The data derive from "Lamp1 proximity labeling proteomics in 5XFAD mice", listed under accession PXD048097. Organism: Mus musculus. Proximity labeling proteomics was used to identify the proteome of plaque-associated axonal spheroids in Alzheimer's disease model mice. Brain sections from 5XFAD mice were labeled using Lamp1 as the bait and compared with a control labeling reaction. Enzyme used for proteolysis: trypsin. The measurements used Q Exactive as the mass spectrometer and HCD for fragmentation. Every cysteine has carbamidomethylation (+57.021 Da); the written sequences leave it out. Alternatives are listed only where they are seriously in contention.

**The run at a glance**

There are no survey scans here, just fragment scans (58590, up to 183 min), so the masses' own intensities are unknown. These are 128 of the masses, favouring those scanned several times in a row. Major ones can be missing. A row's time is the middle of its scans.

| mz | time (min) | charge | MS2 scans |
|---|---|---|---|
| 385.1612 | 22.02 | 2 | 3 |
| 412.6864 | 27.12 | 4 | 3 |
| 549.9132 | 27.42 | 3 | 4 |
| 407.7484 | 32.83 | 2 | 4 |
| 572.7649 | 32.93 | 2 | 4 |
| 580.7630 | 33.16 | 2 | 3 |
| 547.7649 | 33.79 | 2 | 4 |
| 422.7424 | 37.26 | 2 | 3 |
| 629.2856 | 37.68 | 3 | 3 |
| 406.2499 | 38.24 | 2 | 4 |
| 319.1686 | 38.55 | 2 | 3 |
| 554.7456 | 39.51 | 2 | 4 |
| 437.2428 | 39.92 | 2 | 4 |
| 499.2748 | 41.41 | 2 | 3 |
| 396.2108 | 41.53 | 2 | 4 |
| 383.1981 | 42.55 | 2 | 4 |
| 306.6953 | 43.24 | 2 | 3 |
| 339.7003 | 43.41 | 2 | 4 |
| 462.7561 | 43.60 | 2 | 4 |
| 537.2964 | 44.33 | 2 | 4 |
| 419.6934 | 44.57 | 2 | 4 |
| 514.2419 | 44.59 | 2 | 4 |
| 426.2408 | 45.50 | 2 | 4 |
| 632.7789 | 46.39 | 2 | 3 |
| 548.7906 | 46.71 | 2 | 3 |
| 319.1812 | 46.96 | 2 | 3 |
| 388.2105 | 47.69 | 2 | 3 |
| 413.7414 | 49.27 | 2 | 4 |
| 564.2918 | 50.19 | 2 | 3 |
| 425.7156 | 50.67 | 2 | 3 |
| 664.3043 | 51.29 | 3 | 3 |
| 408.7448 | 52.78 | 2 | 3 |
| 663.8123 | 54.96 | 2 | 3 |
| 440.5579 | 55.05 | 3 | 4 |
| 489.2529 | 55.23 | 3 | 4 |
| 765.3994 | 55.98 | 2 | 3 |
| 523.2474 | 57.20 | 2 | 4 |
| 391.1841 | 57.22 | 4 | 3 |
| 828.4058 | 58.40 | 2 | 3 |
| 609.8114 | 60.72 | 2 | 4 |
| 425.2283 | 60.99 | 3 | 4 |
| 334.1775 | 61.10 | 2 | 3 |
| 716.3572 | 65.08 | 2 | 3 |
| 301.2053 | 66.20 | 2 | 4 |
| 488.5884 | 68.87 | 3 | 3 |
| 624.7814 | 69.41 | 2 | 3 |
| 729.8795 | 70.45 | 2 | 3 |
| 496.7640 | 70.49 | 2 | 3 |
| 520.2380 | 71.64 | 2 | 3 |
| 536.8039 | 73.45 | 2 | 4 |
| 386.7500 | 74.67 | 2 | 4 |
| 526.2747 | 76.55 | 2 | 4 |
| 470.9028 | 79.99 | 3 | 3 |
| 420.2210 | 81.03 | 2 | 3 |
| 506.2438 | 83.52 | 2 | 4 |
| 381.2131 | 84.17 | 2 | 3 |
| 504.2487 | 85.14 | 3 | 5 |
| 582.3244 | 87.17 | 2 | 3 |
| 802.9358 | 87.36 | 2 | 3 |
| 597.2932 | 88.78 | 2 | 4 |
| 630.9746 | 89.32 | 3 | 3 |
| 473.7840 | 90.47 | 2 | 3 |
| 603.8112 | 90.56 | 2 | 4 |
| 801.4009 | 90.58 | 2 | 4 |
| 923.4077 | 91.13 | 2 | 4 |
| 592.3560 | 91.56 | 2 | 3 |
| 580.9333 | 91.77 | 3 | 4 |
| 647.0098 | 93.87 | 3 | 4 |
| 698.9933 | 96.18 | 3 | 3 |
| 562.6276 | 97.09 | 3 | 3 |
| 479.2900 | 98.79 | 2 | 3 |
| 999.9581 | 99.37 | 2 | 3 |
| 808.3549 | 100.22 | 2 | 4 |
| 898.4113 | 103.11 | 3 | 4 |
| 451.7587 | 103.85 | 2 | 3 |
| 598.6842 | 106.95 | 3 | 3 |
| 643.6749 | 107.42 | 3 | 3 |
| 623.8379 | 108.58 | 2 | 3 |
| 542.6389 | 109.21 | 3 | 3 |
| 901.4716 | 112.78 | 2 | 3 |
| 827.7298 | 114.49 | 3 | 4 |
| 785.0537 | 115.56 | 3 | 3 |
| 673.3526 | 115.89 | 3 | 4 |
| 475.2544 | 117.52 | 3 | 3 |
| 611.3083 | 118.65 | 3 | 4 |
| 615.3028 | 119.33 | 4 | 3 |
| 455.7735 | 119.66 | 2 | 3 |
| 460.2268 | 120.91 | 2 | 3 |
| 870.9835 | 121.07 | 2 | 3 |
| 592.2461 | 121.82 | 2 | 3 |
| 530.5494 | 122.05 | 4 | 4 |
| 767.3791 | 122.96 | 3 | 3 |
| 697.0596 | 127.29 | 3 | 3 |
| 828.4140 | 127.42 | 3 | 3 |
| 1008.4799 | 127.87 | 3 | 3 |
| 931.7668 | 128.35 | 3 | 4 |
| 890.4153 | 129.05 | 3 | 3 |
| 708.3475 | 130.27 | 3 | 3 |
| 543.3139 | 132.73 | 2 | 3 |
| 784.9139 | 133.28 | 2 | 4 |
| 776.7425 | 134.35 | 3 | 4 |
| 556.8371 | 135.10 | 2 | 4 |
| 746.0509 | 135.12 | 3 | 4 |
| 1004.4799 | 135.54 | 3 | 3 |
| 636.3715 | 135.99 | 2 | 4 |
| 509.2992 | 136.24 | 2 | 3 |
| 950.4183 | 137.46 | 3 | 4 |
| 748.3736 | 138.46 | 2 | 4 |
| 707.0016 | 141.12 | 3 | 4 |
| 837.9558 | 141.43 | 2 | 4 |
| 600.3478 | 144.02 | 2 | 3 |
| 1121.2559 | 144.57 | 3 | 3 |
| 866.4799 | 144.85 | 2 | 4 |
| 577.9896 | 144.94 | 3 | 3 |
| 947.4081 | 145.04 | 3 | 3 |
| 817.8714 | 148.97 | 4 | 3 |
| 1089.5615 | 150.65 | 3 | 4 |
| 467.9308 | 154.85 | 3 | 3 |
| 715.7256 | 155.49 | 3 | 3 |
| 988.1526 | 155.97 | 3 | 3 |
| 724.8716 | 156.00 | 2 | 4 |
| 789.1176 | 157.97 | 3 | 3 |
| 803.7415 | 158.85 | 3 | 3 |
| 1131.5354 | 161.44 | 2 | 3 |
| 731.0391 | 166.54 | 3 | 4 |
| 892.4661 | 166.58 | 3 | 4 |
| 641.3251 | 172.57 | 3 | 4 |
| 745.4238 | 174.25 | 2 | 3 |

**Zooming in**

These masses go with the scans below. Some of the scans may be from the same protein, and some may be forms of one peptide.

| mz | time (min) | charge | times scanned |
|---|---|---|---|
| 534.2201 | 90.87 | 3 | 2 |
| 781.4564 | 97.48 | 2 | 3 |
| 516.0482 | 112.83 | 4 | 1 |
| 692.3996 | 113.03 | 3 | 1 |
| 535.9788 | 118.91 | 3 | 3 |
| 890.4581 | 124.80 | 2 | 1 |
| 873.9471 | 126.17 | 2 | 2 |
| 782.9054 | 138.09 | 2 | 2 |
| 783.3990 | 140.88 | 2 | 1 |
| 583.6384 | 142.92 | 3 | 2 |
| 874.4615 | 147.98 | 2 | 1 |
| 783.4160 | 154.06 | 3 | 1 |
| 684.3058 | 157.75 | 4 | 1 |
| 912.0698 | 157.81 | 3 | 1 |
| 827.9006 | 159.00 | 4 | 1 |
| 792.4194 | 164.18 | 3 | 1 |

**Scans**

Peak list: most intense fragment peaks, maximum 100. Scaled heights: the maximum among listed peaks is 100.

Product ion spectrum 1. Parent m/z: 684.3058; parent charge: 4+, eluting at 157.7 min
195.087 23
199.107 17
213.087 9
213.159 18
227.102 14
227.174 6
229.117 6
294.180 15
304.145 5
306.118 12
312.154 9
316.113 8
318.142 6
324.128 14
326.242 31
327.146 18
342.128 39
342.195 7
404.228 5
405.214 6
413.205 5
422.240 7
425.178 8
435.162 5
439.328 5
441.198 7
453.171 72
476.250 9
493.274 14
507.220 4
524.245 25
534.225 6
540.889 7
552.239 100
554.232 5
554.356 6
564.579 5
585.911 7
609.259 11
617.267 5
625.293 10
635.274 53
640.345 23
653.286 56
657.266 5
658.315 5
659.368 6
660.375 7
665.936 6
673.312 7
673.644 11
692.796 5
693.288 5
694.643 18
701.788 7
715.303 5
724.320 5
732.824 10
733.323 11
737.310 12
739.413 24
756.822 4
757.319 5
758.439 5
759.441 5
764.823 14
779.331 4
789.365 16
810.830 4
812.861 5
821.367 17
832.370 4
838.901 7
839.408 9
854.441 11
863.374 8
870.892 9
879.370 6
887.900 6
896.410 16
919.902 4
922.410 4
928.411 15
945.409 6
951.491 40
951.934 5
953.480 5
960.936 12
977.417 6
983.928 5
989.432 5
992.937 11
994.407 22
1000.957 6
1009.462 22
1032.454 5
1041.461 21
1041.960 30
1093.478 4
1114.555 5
Peak labels: nothing assigned
Suggested sequence: unassigned

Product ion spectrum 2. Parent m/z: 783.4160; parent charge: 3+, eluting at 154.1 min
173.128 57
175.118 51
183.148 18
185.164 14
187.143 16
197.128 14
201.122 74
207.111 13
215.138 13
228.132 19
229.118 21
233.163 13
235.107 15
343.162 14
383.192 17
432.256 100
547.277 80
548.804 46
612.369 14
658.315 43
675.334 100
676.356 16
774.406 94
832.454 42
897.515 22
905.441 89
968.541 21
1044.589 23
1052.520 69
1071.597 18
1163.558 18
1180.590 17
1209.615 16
Peak labels: 173.13 -> a2; 175.12 -> y1; 201.12 -> b2; 228.13 -> internal VQ; 229.12 -> internal DL; 343.16 -> internal VQN(deam); 432.26 -> y4; 547.28 -> y5; 612.37 -> internal PSSKIV; 658.32 -> y6-NH3; 675.33 -> y6; 774.41 -> y7; 905.44 -> y8; 1052.52 -> y9; 1163.56 -> y10-NH3; 1180.59 -> y10
Suggested sequence: VTPSSKIVGDLAQFMVQN(deam)GLSR
Confidence: fairly high, 90%
From: Pyruvate carboxylase, mitochondrial (Pc, Q05920)

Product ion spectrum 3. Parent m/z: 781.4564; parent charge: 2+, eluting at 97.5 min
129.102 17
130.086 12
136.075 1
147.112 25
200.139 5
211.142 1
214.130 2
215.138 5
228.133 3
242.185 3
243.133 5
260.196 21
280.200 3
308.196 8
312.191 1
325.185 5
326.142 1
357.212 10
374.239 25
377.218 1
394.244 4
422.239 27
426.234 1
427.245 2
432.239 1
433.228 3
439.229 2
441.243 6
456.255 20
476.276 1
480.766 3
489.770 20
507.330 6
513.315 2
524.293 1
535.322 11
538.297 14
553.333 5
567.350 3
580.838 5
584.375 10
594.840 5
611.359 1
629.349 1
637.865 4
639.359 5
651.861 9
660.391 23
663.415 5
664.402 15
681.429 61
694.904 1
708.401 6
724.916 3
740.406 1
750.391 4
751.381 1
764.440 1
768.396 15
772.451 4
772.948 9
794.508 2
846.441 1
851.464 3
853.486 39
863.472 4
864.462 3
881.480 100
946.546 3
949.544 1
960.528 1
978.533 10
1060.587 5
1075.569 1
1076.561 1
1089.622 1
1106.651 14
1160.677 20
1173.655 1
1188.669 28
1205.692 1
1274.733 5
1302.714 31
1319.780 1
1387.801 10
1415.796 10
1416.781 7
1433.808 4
Peak labels: 129.10 -> y1-H2O; 130.09 -> y1-NH3; 147.11 -> y1; 200.14 -> internal LN-CO; 211.14 -> internal LP; 214.13 -> internal GR; 215.14 -> a2; 228.13 -> internal LN; 242.19 -> y2-H2O; 243.13 -> b2; 260.20 -> y2; 308.20 -> internal LPP; 325.19 -> internal PLN; 357.21 -> y3-NH3; 374.24 -> y3; 422.24 -> internal PPLN; 426.23 -> internal PGASL; 432.24 -> b9-H2O 2+; 439.23 -> b4-NH3; 441.24 -> b9 2+; 456.26 -> b4; 480.77 -> b10-H2O 2+; 489.77 -> b10 2+; 535.32 -> internal PPLNL; 538.30 -> b11 2+; 567.35 -> y5-NH3; 584.38 -> y5; 594.84 -> b12 2+; 651.86 -> b13 2+; 660.39 -> y13 2+; 664.40 -> y6-NH3; 681.43 -> y6; 708.40 -> b14 2+; 724.92 -> y14 2+; 740.41 -> a8; 750.39 -> b8-H2O; 768.40 -> b8; 772.45 -> parent-H2O 2+; 772.95 -> parent-NH3 2+; 794.51 -> y7; 853.49 -> a9; 863.47 -> b9-H2O; 864.46 -> b9-NH3; 881.48 -> b9; 960.53 -> b10-H2O; 978.53 -> b10; 1089.62 -> y11-NH3; 1106.65 -> y11; 1160.68 -> a12; 1188.67 -> b12; 1302.71 -> b13; 1319.78 -> y13; 1387.80 -> a14; 1415.80 -> b14
Suggested sequence: IEGRPGASLPPLNLK
Confidence: high, 99%
From: Pyruvate carboxylase, mitochondrial (Pc, Q05920)

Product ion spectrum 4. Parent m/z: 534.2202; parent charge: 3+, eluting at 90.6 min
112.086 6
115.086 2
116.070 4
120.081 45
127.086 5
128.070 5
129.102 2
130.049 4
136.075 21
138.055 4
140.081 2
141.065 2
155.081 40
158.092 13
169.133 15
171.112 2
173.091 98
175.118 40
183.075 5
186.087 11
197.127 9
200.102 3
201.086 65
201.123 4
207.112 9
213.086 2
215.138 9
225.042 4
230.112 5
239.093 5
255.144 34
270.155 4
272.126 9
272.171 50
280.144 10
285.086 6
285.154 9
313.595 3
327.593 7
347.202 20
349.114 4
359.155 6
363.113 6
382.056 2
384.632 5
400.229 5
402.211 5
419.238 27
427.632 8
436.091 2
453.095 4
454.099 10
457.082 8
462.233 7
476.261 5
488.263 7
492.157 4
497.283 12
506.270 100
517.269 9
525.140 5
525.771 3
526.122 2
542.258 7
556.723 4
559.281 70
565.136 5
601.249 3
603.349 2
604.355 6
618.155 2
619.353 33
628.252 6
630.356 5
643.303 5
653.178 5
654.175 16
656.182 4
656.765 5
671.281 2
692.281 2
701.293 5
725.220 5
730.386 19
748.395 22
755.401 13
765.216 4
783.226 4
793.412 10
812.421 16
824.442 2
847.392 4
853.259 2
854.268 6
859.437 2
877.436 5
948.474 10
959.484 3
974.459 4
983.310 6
Peak labels: 112.09 -> imm. R-NH3; 120.08 -> imm. F; 158.09 -> y1-NH3; 173.09 -> a2; 175.12 -> y1; 183.08 -> b2-H2O; 200.10 -> internal AQ; 201.09 -> b2; 201.12 -> internal LS; 255.14 -> y2-NH3; 272.13 -> b3; 272.17 -> y2; 382.06 -> internal E(fe)AQ; 402.21 -> y3-NH3; 419.24 -> y3; 453.10 -> internal AE(fe)AQ; 488.26 -> y4-H2O; 506.27 -> y4; 619.35 -> y5; 730.39 -> y6-H2O; 748.40 -> y6; 877.44 -> y7; 948.47 -> y8
Suggested sequence: AEAEAQAEELSFPR, carrying an iron(III) ion in place of three protons (+52.911 Da) at an undetermined site
Confidence: fairly high, 90%
From: Pyruvate carboxylase, mitochondrial (Pc, Q05920)

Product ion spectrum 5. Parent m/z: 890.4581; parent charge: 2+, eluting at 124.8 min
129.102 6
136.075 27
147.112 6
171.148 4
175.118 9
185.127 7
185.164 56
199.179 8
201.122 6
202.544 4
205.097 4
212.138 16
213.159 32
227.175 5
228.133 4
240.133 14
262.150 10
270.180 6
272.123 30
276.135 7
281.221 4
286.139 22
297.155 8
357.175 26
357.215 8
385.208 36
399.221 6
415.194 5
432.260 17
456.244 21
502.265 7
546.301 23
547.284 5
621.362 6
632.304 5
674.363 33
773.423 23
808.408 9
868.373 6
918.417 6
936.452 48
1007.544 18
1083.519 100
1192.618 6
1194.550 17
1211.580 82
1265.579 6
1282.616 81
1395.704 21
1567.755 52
Peak labels: 175.12 -> y1; 185.13 -> internal LA; 185.16 -> a2; 201.12 -> internal LS; 213.16 -> b2; 228.13 -> internal VQ; 262.15 -> y2; 270.18 -> b3; 272.12 -> internal VGD; 276.14 -> internal QF; 286.14 -> internal GDL; 357.18 -> internal GDLA; 357.22 -> a4; 385.21 -> b4; 432.26 -> y4; 546.30 -> y5; 674.36 -> y6; 773.42 -> y7; 936.45 -> y8; 1083.52 -> y9; 1194.55 -> y10-NH3; 1211.58 -> y10; 1265.58 -> y11-NH3; 1282.62 -> y11; 1395.70 -> y12; 1567.76 -> y14
Suggested sequence: IVGDLAQFM(diox)VQNGLSR
Confidence: fairly high, 90%
From: Pyruvate carboxylase, mitochondrial (Pc, Q05920)

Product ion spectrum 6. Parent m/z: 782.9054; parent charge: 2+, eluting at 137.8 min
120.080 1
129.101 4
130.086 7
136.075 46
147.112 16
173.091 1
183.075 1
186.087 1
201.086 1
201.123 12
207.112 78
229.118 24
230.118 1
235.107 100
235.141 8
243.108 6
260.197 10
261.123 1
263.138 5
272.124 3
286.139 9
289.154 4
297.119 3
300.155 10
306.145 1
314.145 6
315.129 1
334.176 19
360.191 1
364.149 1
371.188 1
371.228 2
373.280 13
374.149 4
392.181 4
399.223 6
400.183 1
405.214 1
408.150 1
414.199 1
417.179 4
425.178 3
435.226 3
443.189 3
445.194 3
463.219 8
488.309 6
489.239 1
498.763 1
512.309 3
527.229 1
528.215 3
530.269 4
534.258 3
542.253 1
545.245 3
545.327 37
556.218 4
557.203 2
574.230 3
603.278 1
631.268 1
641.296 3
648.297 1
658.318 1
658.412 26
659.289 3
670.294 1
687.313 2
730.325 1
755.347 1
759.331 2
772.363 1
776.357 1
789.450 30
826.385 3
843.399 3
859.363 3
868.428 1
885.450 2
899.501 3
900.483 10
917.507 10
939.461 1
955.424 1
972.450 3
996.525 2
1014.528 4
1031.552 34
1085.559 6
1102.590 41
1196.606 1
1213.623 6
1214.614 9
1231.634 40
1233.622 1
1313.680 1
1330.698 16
Peak labels: 129.10 -> y1-H2O; 130.09 -> y1-NH3; 136.08 -> imm. Y; 147.11 -> y1; 173.09 -> internal EA-CO; 183.08 -> internal EA-H2O; 186.09 -> internal AN; 201.09 -> internal EA; 201.12 -> internal VE-CO; 207.11 -> a2; 229.12 -> internal VE; 235.11 -> b2; 235.14 -> internal YV-CO; 243.11 -> internal NQ; 260.20 -> y2; 263.14 -> internal YV; 286.14 -> internal LGD; 297.12 -> internal EAN-H2O; 300.16 -> internal VEA; 314.15 -> internal ANQ; 315.13 -> internal EAN; 334.18 -> b3; 373.28 -> y3; 374.15 -> internal NQM; 392.18 -> internal YVE; 399.22 -> internal LGDL; 414.20 -> internal VEAN; 417.18 -> internal MLGD; 435.23 -> a4; 443.19 -> internal EANQ; 463.22 -> b4; 488.31 -> y4; 534.26 -> b5; 545.33 -> y5; 631.27 -> b6-NH3; 648.30 -> b6; 658.41 -> y6; 759.33 -> b7-NH3; 776.36 -> b7; 789.45 -> y7; 899.50 -> y8-H2O; 900.48 -> y8-NH3; 917.51 -> y8; 1014.53 -> y9-NH3; 1031.55 -> y9; 1085.56 -> y10-NH3; 1102.59 -> y10; 1213.62 -> y11-H2O; 1214.61 -> y11-NH3; 1231.63 -> y11; 1313.68 -> y12-NH3; 1330.70 -> y12
Suggested sequence: AYVEANQMLGDLIK
Confidence: high, 99%
From: Pyruvate carboxylase, mitochondrial (Pc, Q05920)

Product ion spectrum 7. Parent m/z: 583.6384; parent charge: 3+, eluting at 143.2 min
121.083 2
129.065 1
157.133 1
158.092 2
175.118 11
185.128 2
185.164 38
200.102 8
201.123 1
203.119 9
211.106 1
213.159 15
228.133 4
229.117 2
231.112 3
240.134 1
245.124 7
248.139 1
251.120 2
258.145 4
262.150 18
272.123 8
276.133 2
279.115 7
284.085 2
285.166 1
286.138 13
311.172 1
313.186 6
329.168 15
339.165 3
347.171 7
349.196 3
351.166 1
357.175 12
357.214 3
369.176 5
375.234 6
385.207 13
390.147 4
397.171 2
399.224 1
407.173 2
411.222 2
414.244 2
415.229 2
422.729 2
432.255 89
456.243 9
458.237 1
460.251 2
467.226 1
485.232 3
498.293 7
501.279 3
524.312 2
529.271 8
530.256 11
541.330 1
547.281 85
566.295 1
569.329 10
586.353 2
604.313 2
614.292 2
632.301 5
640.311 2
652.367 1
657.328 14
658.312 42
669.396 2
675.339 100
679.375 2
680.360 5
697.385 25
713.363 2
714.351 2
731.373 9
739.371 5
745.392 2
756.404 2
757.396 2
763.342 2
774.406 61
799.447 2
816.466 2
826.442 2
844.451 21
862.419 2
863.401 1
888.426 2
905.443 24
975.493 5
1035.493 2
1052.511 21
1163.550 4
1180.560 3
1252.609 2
Against scan 2, this peptide measures about 599.33 Da lighter. The peaks in common include that scan's y1, y4, y5, y6, y7, y8 and y9.
Peak labels: 157.13 -> internal LA-CO; 158.09 -> y1-NH3; 175.12 -> y1; 185.13 -> internal LA; 185.16 -> a2; 200.10 -> internal AQ; 201.12 -> internal LS; 213.16 -> b2; 228.13 -> internal VQ; 229.12 -> internal DL; 240.13 -> internal GLS-H2O; 245.12 -> y2-NH3; 248.14 -> internal QF-CO; 251.12 -> internal FM-CO; 258.15 -> internal GLS; 262.15 -> y2; 272.12 -> internal VGD; 276.13 -> internal QF; 279.12 -> internal FM; 286.14 -> internal GDL; 313.19 -> internal LAQ; 329.17 -> y6-H2O 2+; 347.17 -> internal AQF; 357.18 -> internal GDLA; 357.21 -> a4; 375.23 -> y3; 385.21 -> b4; 407.17 -> internal QFM; 414.24 -> y4-H2O; 415.23 -> y4-NH3; 432.26 -> y4; 460.25 -> internal LAQF; 498.29 -> b5; 529.27 -> y5-H2O; 530.26 -> y5-NH3; 541.33 -> a6; 547.28 -> y5; 569.33 -> b6; 657.33 -> y6-H2O; 658.31 -> y6-NH3; 675.34 -> y6; 679.38 -> b7-H2O; 680.36 -> b7-NH3; 697.39 -> b7; 774.41 -> y7; 826.44 -> b8-H2O; 844.45 -> b8; 888.43 -> y8-NH3; 905.44 -> y8; 975.49 -> b9; 1035.49 -> y9-NH3; 1052.51 -> y9; 1163.55 -> y10-NH3
Suggested sequence: IVGDLAQFMVQN(deam)GLSR
Confidence: high, 99%
From: Pyruvate carboxylase, mitochondrial (Pc, Q05920)

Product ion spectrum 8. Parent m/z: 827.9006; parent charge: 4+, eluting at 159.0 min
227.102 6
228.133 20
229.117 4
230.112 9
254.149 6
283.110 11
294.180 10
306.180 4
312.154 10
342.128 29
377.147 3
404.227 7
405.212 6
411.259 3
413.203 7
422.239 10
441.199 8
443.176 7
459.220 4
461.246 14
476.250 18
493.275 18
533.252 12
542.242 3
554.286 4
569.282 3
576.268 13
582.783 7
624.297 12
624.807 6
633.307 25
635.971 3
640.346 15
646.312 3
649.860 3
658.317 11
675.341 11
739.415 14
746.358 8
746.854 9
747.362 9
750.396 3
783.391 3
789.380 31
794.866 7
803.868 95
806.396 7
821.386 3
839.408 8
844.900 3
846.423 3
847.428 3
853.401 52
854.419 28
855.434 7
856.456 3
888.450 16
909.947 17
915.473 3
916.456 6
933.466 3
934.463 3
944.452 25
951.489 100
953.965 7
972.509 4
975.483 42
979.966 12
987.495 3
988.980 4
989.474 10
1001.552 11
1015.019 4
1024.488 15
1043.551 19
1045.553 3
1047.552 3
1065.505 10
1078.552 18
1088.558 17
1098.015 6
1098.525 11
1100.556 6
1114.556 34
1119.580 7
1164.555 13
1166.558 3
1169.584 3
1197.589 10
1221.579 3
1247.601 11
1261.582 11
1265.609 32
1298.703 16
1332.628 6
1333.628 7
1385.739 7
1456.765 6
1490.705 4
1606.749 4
Peak labels: 227.10 -> internal PE; 229.12 -> b2; 230.11 -> internal SAA; 294.18 -> y2; 312.15 -> internal PDV; 342.13 -> internal PED; 377.15 -> internal SAAM(ox); 404.23 -> y3-H2O; 405.21 -> y3-NH3; 422.24 -> y3; 441.20 -> internal PEDV; 443.18 -> internal TPED; 459.22 -> internal PDVF; 476.25 -> y8 2+; 493.28 -> y4; 533.25 -> b9 2+; 569.28 -> b15 3+; 582.78 -> b10 2+; 624.30 -> b11-H2O 2+; 624.81 -> b11-NH3 2+; 633.31 -> b11 2+; 635.97 -> b17 3+; 640.35 -> y5; 658.32 -> internal PDVFAQ; 739.42 -> y6; 746.36 -> b13 2+; 746.85 -> b13 2+ isotope; 747.36 -> b13 2+ 2nd isotope; 750.40 -> b6; 794.87 -> b14-H2O 2+; 803.87 -> b14 2+; 844.90 -> b15-NH3 2+; 853.40 -> b15 2+; 909.95 -> b16 2+; 933.47 -> y8-H2O; 934.46 -> y8-NH3; 944.45 -> b17-H2O 2+; 951.49 -> y8; 979.97 -> b18-H2O 2+; 988.98 -> b18 2+; 1024.49 -> b19 2+; 1065.51 -> b9; 1098.02 -> b20 2+; 1098.53 -> b20 2+ isotope; 1114.56 -> y9; 1164.56 -> b10; 1197.59 -> y10-CH4SO; 1247.60 -> b11-H2O; 1261.58 -> y10; 1265.61 -> b11; 1332.63 -> y11; 1333.63 -> y11 isotope; 1490.71 -> y13; 1606.75 -> b14
Suggested sequence: DLIDRHGEEVTPEDVLSAAM(ox)YPDVFAQFK
Confidence: high, 99%
From: Pyruvate carboxylase, mitochondrial (Pc, Q05920)

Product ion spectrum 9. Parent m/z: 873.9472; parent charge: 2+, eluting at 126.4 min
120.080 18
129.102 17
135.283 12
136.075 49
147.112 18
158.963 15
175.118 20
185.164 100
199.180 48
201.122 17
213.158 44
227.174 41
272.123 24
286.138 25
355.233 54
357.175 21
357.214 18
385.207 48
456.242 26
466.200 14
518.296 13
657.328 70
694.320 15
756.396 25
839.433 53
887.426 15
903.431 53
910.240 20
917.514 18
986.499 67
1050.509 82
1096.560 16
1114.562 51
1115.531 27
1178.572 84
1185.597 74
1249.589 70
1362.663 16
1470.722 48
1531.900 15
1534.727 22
Peak labels: 120.08 -> imm. F; 175.12 -> y1; 185.16 -> a2; 201.12 -> internal LS; 213.16 -> b2; 272.12 -> internal VGD; 286.14 -> internal GDL; 357.18 -> internal GDLA; 357.21 -> a4; 385.21 -> b4; 657.33 -> y6; 756.40 -> y7; 839.43 -> y8-CH4SO; 903.43 -> y8; 986.50 -> y9-CH4SO; 1050.51 -> y9; 1114.56 -> y10-CH4SO; 1178.57 -> y10; 1185.60 -> y11-CH4SO; 1249.59 -> y11; 1362.66 -> y12; 1470.72 -> y14-CH4SO; 1534.73 -> y14
Suggested sequence: IVGDLAQFM(ox)VQN(-nh3)GLSR
Confidence: low, 45%
Other possibilities: IVGDLAQFM(ox)VQ(-nh3)NGLSR - very low, 25%
From: Pyruvate carboxylase, mitochondrial (Pc, Q05920), if the peptide is right

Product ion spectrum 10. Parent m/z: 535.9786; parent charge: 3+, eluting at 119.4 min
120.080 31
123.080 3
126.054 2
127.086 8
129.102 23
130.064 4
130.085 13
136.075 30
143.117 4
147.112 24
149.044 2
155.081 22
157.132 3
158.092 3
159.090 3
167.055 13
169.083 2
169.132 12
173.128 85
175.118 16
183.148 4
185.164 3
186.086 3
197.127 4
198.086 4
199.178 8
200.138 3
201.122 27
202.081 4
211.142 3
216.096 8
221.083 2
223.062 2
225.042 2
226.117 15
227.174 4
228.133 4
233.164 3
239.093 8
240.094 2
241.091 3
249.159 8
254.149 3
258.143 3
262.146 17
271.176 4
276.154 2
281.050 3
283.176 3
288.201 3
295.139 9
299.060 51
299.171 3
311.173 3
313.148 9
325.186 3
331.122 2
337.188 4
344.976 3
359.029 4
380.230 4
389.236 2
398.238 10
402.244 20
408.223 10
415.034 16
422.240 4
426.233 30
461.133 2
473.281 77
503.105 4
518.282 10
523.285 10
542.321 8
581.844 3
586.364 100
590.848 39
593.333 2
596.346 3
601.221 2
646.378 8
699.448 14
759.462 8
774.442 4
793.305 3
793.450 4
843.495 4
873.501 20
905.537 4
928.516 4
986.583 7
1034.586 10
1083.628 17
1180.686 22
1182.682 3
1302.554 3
Peak labels: 127.09 -> a2; 129.10 -> y1-H2O; 130.09 -> y1-NH3; 147.11 -> y1; 155.08 -> b2; 198.09 -> internal GAS-H2O; 216.10 -> internal GAS; 226.12 -> b3; 258.14 -> y2-H2O; 276.15 -> y2; 295.14 -> b4-H2O; 313.15 -> b4; 325.19 -> internal PLN; 380.23 -> y6 2+; 389.24 -> y3; 398.24 -> a5; 408.22 -> b5-H2O; 422.24 -> internal PPLN; 426.23 -> b5; 518.28 -> y4; 523.29 -> b6; 542.32 -> y9 2+; 581.84 -> y10-H2O 2+; 590.85 -> y10 2+; 646.38 -> y5; 759.46 -> y6; 873.50 -> y7; 986.58 -> y8; 1083.63 -> y9; 1180.69 -> y10
Suggested sequence: PGASLPPLNLKELEK
Confidence: high, 99%
From: Pyruvate carboxylase, mitochondrial (Pc, Q05920)

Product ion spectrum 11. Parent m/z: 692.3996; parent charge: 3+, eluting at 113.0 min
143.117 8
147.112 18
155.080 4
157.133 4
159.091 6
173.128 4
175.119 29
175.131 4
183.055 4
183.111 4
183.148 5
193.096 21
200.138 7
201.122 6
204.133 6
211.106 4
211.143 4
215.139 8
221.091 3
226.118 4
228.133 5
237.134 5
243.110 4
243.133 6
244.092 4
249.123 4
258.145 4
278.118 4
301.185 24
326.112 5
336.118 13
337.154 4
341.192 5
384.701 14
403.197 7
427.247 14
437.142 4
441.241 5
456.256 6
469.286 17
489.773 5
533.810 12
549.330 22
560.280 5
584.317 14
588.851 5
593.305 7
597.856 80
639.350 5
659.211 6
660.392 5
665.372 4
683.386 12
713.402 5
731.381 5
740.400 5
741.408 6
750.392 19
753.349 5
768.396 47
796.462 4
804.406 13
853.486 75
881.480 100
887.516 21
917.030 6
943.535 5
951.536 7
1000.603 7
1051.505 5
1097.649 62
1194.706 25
Against scan 3, this peptide measures about 513.28 Da heavier. The peaks in common include scan 3's b2, b4, b8, b9, b9 2+, b10 2+ and y1. Moved by the same mass, divided by the ion's charge: that scan's y3 to 887.52 (y7 here), y5 to 1097.65 (y9 here), y6 to 1194.71 (y10 here), y13 2+ to 917.03 (y17 2+ here).
Peak labels: 147.11 -> y1; 155.08 -> internal PG; 173.13 -> internal SL-CO; 183.11 -> internal SL-H2O; 183.15 -> internal LP-CO; 200.14 -> internal LN-CO; 201.12 -> internal SL; 211.14 -> internal LP; 215.14 -> a2; 226.12 -> internal PGA; 228.13 -> internal LN; 243.13 -> b2; 258.15 -> y2-H2O; 341.19 -> b7 2+; 384.70 -> b8 2+; 441.24 -> b9 2+; 456.26 -> b4; 489.77 -> b10 2+; 549.33 -> y9 2+; 588.85 -> y10-H2O 2+; 593.31 -> b6-NH3; 597.86 -> y10 2+; 660.39 -> y5; 740.40 -> a8; 750.39 -> b8-H2O; 768.40 -> b8; 853.49 -> a9; 881.48 -> b9; 887.52 -> y7; 917.03 -> y17 2+; 1000.60 -> y8; 1097.65 -> y9; 1194.71 -> y10
Suggested sequence: IEGRPGASLPPLNLK(me)ELEK
Confidence: medium, 70%
Other possibilities: IEGRPGASLPPLNLKE(me)LEK - very low, 15%
From: Pyruvate carboxylase, mitochondrial (Pc, Q05920)

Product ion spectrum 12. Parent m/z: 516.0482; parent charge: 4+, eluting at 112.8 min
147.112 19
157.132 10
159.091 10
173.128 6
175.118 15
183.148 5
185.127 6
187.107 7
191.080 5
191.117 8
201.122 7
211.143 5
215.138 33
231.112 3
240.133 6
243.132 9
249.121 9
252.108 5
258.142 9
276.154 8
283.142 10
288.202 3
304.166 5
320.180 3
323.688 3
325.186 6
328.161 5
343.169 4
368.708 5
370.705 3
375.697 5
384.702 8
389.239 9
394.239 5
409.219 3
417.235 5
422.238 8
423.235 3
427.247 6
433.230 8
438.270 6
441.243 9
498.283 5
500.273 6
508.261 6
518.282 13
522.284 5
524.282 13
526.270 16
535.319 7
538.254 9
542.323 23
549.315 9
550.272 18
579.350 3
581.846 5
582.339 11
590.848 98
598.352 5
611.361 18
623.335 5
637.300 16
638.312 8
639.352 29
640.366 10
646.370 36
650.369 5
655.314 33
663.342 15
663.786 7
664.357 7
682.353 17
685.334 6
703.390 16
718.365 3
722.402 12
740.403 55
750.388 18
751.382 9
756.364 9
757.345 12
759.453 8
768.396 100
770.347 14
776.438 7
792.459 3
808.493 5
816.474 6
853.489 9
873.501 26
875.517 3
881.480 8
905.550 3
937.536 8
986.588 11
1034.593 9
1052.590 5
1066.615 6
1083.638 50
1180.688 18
Against scan 10, this peptide measures about 455.25 Da heavier. Recurring here: scan 10's y5, y6, y7, y8, y9, y9 2+, y10 and y10 2+. Shifted by that mass: that scan's b4 to 768.40 (b8 here), b5 to 881.48 (b9 here).
Peak labels: 147.11 -> y1; 173.13 -> internal SL-CO; 183.15 -> internal LP-CO; 201.12 -> internal SL; 211.14 -> internal LP; 215.14 -> a2; 243.13 -> b2; 258.14 -> y2-H2O; 276.15 -> y2; 323.69 -> y5 2+; 325.19 -> internal PLN; 343.17 -> internal EGR; 375.70 -> b8-H2O 2+; 384.70 -> b8 2+; 389.24 -> y3; 394.24 -> y10 3+; 422.24 -> internal PPLN; 438.27 -> internal PLNL; 441.24 -> b9 2+; 500.27 -> y4-H2O; 518.28 -> y4; 535.32 -> internal PPLNL; 542.32 -> y9 2+; 581.85 -> y10-H2O 2+; 582.34 -> y10-NH3 2+; 590.85 -> y10 2+; 646.37 -> y5; 740.40 -> a8; 750.39 -> b8-H2O; 759.45 -> y6; 768.40 -> b8; 853.49 -> a9; 873.50 -> y7; 881.48 -> b9; 986.59 -> y8; 1066.62 -> y9-NH3; 1083.64 -> y9; 1180.69 -> y10
Suggested sequence: IEGRPGASLPPLNLKELEK
Confidence: high, 99%
From: Pyruvate carboxylase, mitochondrial (Pc, Q05920)
Looks chimeric with: NHQGLLLMDTTFR/3 at m/z 515.93, with 175.12 -> y1; 252.11 -> b2; 423.24 -> y3; 524.28 -> y4; 550.27 -> b5; 770.35 -> y6; 776.44 -> b7

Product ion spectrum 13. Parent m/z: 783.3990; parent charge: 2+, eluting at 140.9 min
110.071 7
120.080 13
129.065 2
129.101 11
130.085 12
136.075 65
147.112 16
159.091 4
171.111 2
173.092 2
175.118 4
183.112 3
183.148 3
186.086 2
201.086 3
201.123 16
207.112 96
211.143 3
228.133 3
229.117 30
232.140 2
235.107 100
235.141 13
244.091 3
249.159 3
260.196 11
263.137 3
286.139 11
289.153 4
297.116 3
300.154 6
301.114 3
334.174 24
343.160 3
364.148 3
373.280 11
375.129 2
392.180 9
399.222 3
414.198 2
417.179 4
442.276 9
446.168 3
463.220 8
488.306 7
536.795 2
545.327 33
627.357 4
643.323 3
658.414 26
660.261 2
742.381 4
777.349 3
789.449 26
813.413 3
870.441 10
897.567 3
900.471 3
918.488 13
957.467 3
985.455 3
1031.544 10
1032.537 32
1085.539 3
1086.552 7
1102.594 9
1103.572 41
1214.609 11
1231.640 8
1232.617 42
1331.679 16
Against scan 6, the neutral mass is about 0.99 Da heavier. Shared peaks include that scan's b4, y1, y2, y3, y4, y5, y6 and y7. Moved by the same mass: scan 6's y8 to 918.49, y9 to 1032.54, y10 to 1103.57, y11 to 1232.62, y12 to 1331.68.
Peak labels: 129.10 -> y1-H2O; 130.09 -> y1-NH3; 136.08 -> imm. Y; 147.11 -> y1; 171.11 -> internal LG; 173.09 -> internal EA-CO; 186.09 -> internal AN; 201.09 -> internal EA; 201.12 -> internal VE-CO; 207.11 -> a2; 229.12 -> internal VE; 235.11 -> b2; 235.14 -> internal YV-CO; 244.09 -> internal NQ(deam); 260.20 -> y2; 263.14 -> internal YV; 286.14 -> internal LGD; 300.15 -> internal VEA; 334.17 -> b3; 373.28 -> y3; 392.18 -> internal YVE; 399.22 -> internal LGDL; 414.20 -> internal VEAN; 417.18 -> internal MLGD; 446.17 -> internal ANQ(deam)M; 463.22 -> b4; 488.31 -> y4; 545.33 -> y5; 658.41 -> y6; 789.45 -> y7; 918.49 -> y8; 1032.54 -> y9; 1086.55 -> y10-NH3; 1103.57 -> y10; 1214.61 -> y11-H2O; 1232.62 -> y11; 1331.68 -> y12
Suggested sequence: AYVEANQ(deam)MLGDLIK
Confidence: high, 98%
From: Pyruvate carboxylase, mitochondrial (Pc, Q05920)

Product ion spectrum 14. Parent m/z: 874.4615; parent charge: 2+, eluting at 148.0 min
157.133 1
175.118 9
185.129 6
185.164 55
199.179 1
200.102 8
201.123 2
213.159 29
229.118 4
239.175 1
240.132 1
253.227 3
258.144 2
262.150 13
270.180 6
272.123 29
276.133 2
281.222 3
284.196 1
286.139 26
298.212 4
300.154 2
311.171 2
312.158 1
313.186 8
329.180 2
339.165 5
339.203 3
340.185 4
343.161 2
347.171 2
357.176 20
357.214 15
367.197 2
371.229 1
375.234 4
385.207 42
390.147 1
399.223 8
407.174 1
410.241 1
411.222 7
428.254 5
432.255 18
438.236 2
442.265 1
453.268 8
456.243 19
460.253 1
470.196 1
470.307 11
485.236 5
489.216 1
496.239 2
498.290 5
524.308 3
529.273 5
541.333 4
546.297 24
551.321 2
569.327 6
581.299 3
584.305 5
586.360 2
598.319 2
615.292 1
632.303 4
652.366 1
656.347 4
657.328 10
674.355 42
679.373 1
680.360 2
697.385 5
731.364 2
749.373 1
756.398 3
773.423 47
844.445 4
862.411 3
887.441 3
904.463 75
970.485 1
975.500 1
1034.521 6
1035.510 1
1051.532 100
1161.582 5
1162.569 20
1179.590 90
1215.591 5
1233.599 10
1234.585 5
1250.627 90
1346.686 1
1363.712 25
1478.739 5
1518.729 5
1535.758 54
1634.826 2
Relative to scan 7, the neutral mass is about 0.98 Da lighter. Shared peaks include scan 7's b5, b6, b7, b9, y1, y2, y3 and y4. Moved by the same mass: that scan's y5 to 546.30, y6 to 674.36, y7 to 773.42, y8 to 904.46, y9 to 1051.53.
Peak labels: 157.13 -> internal LA-CO; 175.12 -> y1; 185.13 -> internal LA; 185.16 -> a2; 200.10 -> internal AQ; 201.12 -> internal LS; 213.16 -> b2; 229.12 -> internal DL; 240.13 -> internal GLS-H2O; 258.14 -> internal GLS; 262.15 -> y2; 270.18 -> b3; 272.12 -> internal VGD; 276.13 -> internal QF; 286.14 -> internal GDL; 300.15 -> internal DLA; 313.19 -> internal LAQ; 347.17 -> internal AQF; 357.18 -> internal GDLA; 357.21 -> a4; 367.20 -> b4-H2O; 375.23 -> y3; 385.21 -> b4; 407.17 -> internal QFM; 432.26 -> y4; 460.25 -> internal LAQF; 498.29 -> b5; 529.27 -> y5-NH3; 541.33 -> a6; 546.30 -> y5; 551.32 -> b6-H2O; 569.33 -> b6; 581.30 -> y10-H2O 2+; 656.35 -> y6-H2O; 657.33 -> y6-NH3; 674.36 -> y6; 679.37 -> b7-H2O; 680.36 -> b7-NH3; 697.39 -> b7; 731.36 -> y13-NH3 2+; 756.40 -> y7-NH3; 773.42 -> y7; 887.44 -> y8-NH3; 904.46 -> y8; 975.50 -> b9; 1051.53 -> y9; 1161.58 -> y10-H2O; 1162.57 -> y10-NH3; 1179.59 -> y10; 1233.60 -> y11-NH3; 1250.63 -> y11; 1346.69 -> y12-NH3; 1363.71 -> y12; 1478.74 -> y13; 1518.73 -> y14-NH3; 1535.76 -> y14; 1634.83 -> y15
Suggested sequence: IVGDLAQFMVQNGLSR
Confidence: high, 99%
From: Pyruvate carboxylase, mitochondrial (Pc, Q05920)

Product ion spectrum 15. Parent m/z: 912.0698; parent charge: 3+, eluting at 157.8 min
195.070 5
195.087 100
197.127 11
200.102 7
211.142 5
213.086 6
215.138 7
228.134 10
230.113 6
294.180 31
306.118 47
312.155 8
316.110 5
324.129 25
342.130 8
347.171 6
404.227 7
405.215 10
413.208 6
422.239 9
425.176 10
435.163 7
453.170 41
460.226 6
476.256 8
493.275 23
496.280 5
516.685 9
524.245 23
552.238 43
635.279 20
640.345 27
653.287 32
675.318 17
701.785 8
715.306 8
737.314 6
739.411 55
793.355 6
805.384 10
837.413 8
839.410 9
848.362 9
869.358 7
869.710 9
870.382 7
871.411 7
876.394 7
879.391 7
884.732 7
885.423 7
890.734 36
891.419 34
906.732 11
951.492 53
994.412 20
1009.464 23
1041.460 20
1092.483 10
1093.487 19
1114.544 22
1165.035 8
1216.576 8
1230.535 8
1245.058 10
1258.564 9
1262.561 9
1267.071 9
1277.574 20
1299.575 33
Compared with scan 8, the neutral mass is about 574.39 Da lighter. Recurring here: scan 8's y2, y3, y4, y5, y6, y8 and y9. Moved by the same mass, divided by the ion's charge: that scan's b14 2+ to 516.69 (b9 2+ here), b18 2+ to 701.79 (b13 2+ here).
Peak labels: 195.09 -> b2; 200.10 -> internal AQ; 213.09 -> internal PD; 230.11 -> internal SAA; 294.18 -> y2; 306.12 -> b3-H2O; 312.16 -> internal PDV; 316.11 -> internal GEE; 324.13 -> b3; 347.17 -> internal FAQ; 404.23 -> y3-H2O; 405.22 -> y3-NH3; 422.24 -> y3; 425.18 -> a4; 435.16 -> b4-H2O; 453.17 -> b4; 493.28 -> y4; 516.69 -> b9 2+; 524.25 -> a5; 552.24 -> b5; 635.28 -> b6-H2O; 640.35 -> y5; 653.29 -> b6; 701.79 -> b13 2+; 737.31 -> b14 2+; 739.41 -> y6; 837.41 -> y7-NH3; 879.39 -> b8; 890.73 -> parent-CH4SO 3+; 951.49 -> y8; 1009.46 -> y18-CH4SO 2+; 1041.46 -> y18 2+; 1114.54 -> y9
Suggested sequence: HGEEVTPEDVLSAAM(ox)YPDVFAQFK with a calcium ion in place of two protons (+37.947 Da); the site is not settled
Confidence: fairly high, 90%
From: Pyruvate carboxylase, mitochondrial (Pc, Q05920)

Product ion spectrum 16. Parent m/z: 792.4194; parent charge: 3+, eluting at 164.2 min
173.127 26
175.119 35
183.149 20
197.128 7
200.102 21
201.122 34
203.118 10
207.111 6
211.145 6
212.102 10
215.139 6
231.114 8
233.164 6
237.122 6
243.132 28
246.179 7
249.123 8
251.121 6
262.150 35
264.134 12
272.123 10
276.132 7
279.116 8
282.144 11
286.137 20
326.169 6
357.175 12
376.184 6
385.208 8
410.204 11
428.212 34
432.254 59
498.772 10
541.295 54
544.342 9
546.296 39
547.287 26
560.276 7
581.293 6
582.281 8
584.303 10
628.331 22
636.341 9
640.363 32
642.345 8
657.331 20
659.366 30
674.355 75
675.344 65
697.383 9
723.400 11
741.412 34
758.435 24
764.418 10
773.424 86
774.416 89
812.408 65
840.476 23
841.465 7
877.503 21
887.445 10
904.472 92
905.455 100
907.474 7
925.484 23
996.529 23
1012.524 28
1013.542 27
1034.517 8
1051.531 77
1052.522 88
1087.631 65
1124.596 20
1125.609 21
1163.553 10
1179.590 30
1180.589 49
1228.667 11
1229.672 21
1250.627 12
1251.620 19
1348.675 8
Against scan 2, this peptide measures about 27.01 Da heavier. The peaks in common include that scan's b2, y1 and y4.
Peak labels: 173.13 -> a2; 175.12 -> y1; 201.12 -> b2; 262.15 -> y2; 272.12 -> internal PSS; 286.14 -> internal TPS; 357.18 -> internal GDLA; 385.21 -> b4; 428.21 -> internal PSSK(fo); 432.25 -> y4; 541.30 -> internal PSSK(fo)I; 546.30 -> y5; 581.29 -> y10-H2O 2+; 628.33 -> b6; 640.36 -> internal PSSK(fo)IV; 657.33 -> y6-NH3; 674.36 -> y6; 723.40 -> b7-H2O; 741.41 -> b7; 773.42 -> y7; 840.48 -> b8; 887.45 -> y8-NH3; 904.47 -> y8; 1012.52 -> b10; 1051.53 -> y9; 1125.61 -> b11; 1179.59 -> y10; 1250.63 -> y11
Suggested sequence: VTPSSK(fo)IVGDLAQFMVQNGLSR
Confidence: fairly high, 85%
From: Pyruvate carboxylase, mitochondrial (Pc, Q05920)

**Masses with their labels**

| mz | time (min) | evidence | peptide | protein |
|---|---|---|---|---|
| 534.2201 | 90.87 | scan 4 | AEAEAQAEELSFPR + an iron(III) ion in place of three protons (+52.911 Da) (site open) | Pc |
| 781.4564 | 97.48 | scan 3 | IEGRPGASLPPLNLK | Pc |
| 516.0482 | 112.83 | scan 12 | IEGRPGASLPPLNLKELEK | Pc |
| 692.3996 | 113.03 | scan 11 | IEGRPGASLPPLNLK(me)ELEK (site uncertain) | Pc |
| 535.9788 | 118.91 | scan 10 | PGASLPPLNLKELEK | Pc |
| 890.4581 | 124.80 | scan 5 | IVGDLAQFM(diox)VQNGLSR | Pc |
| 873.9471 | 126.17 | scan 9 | IVGDLAQFM(ox)VQN(-nh3)GLSR (only a guess) | Pc, if the peptide is right |
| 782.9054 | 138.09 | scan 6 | AYVEANQMLGDLIK | Pc |
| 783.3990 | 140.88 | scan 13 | AYVEANQ(deam)MLGDLIK | Pc |
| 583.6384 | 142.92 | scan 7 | IVGDLAQFMVQN(deam)GLSR | Pc |
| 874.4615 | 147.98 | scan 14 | IVGDLAQFMVQNGLSR | Pc |
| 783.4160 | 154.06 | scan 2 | VTPSSKIVGDLAQFMVQN(deam)GLSR | Pc |
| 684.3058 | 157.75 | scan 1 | no label | - |
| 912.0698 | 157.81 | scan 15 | HGEEVTPEDVLSAAM(ox)YPDVFAQFK with a calcium ion in place of two protons (+37.947 Da) (unlocalised) | Pc |
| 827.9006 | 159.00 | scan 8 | DLIDRHGEEVTPEDVLSAAM(ox)YPDVFAQFK | Pc |
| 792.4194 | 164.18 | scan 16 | VTPSSK(fo)IVGDLAQFMVQNGLSR | Pc |

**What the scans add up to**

- Scans 2, 3, 4, 5, 6, 7, 8, 10, 11, 12, 13, 14, 15 and 16: 9 peptides of Pyruvate carboxylase, mitochondrial (Pc, Q05920). These scans cover residues 893-942 and 974-1021 of its 1178 residues. Scan 9 may belong here too.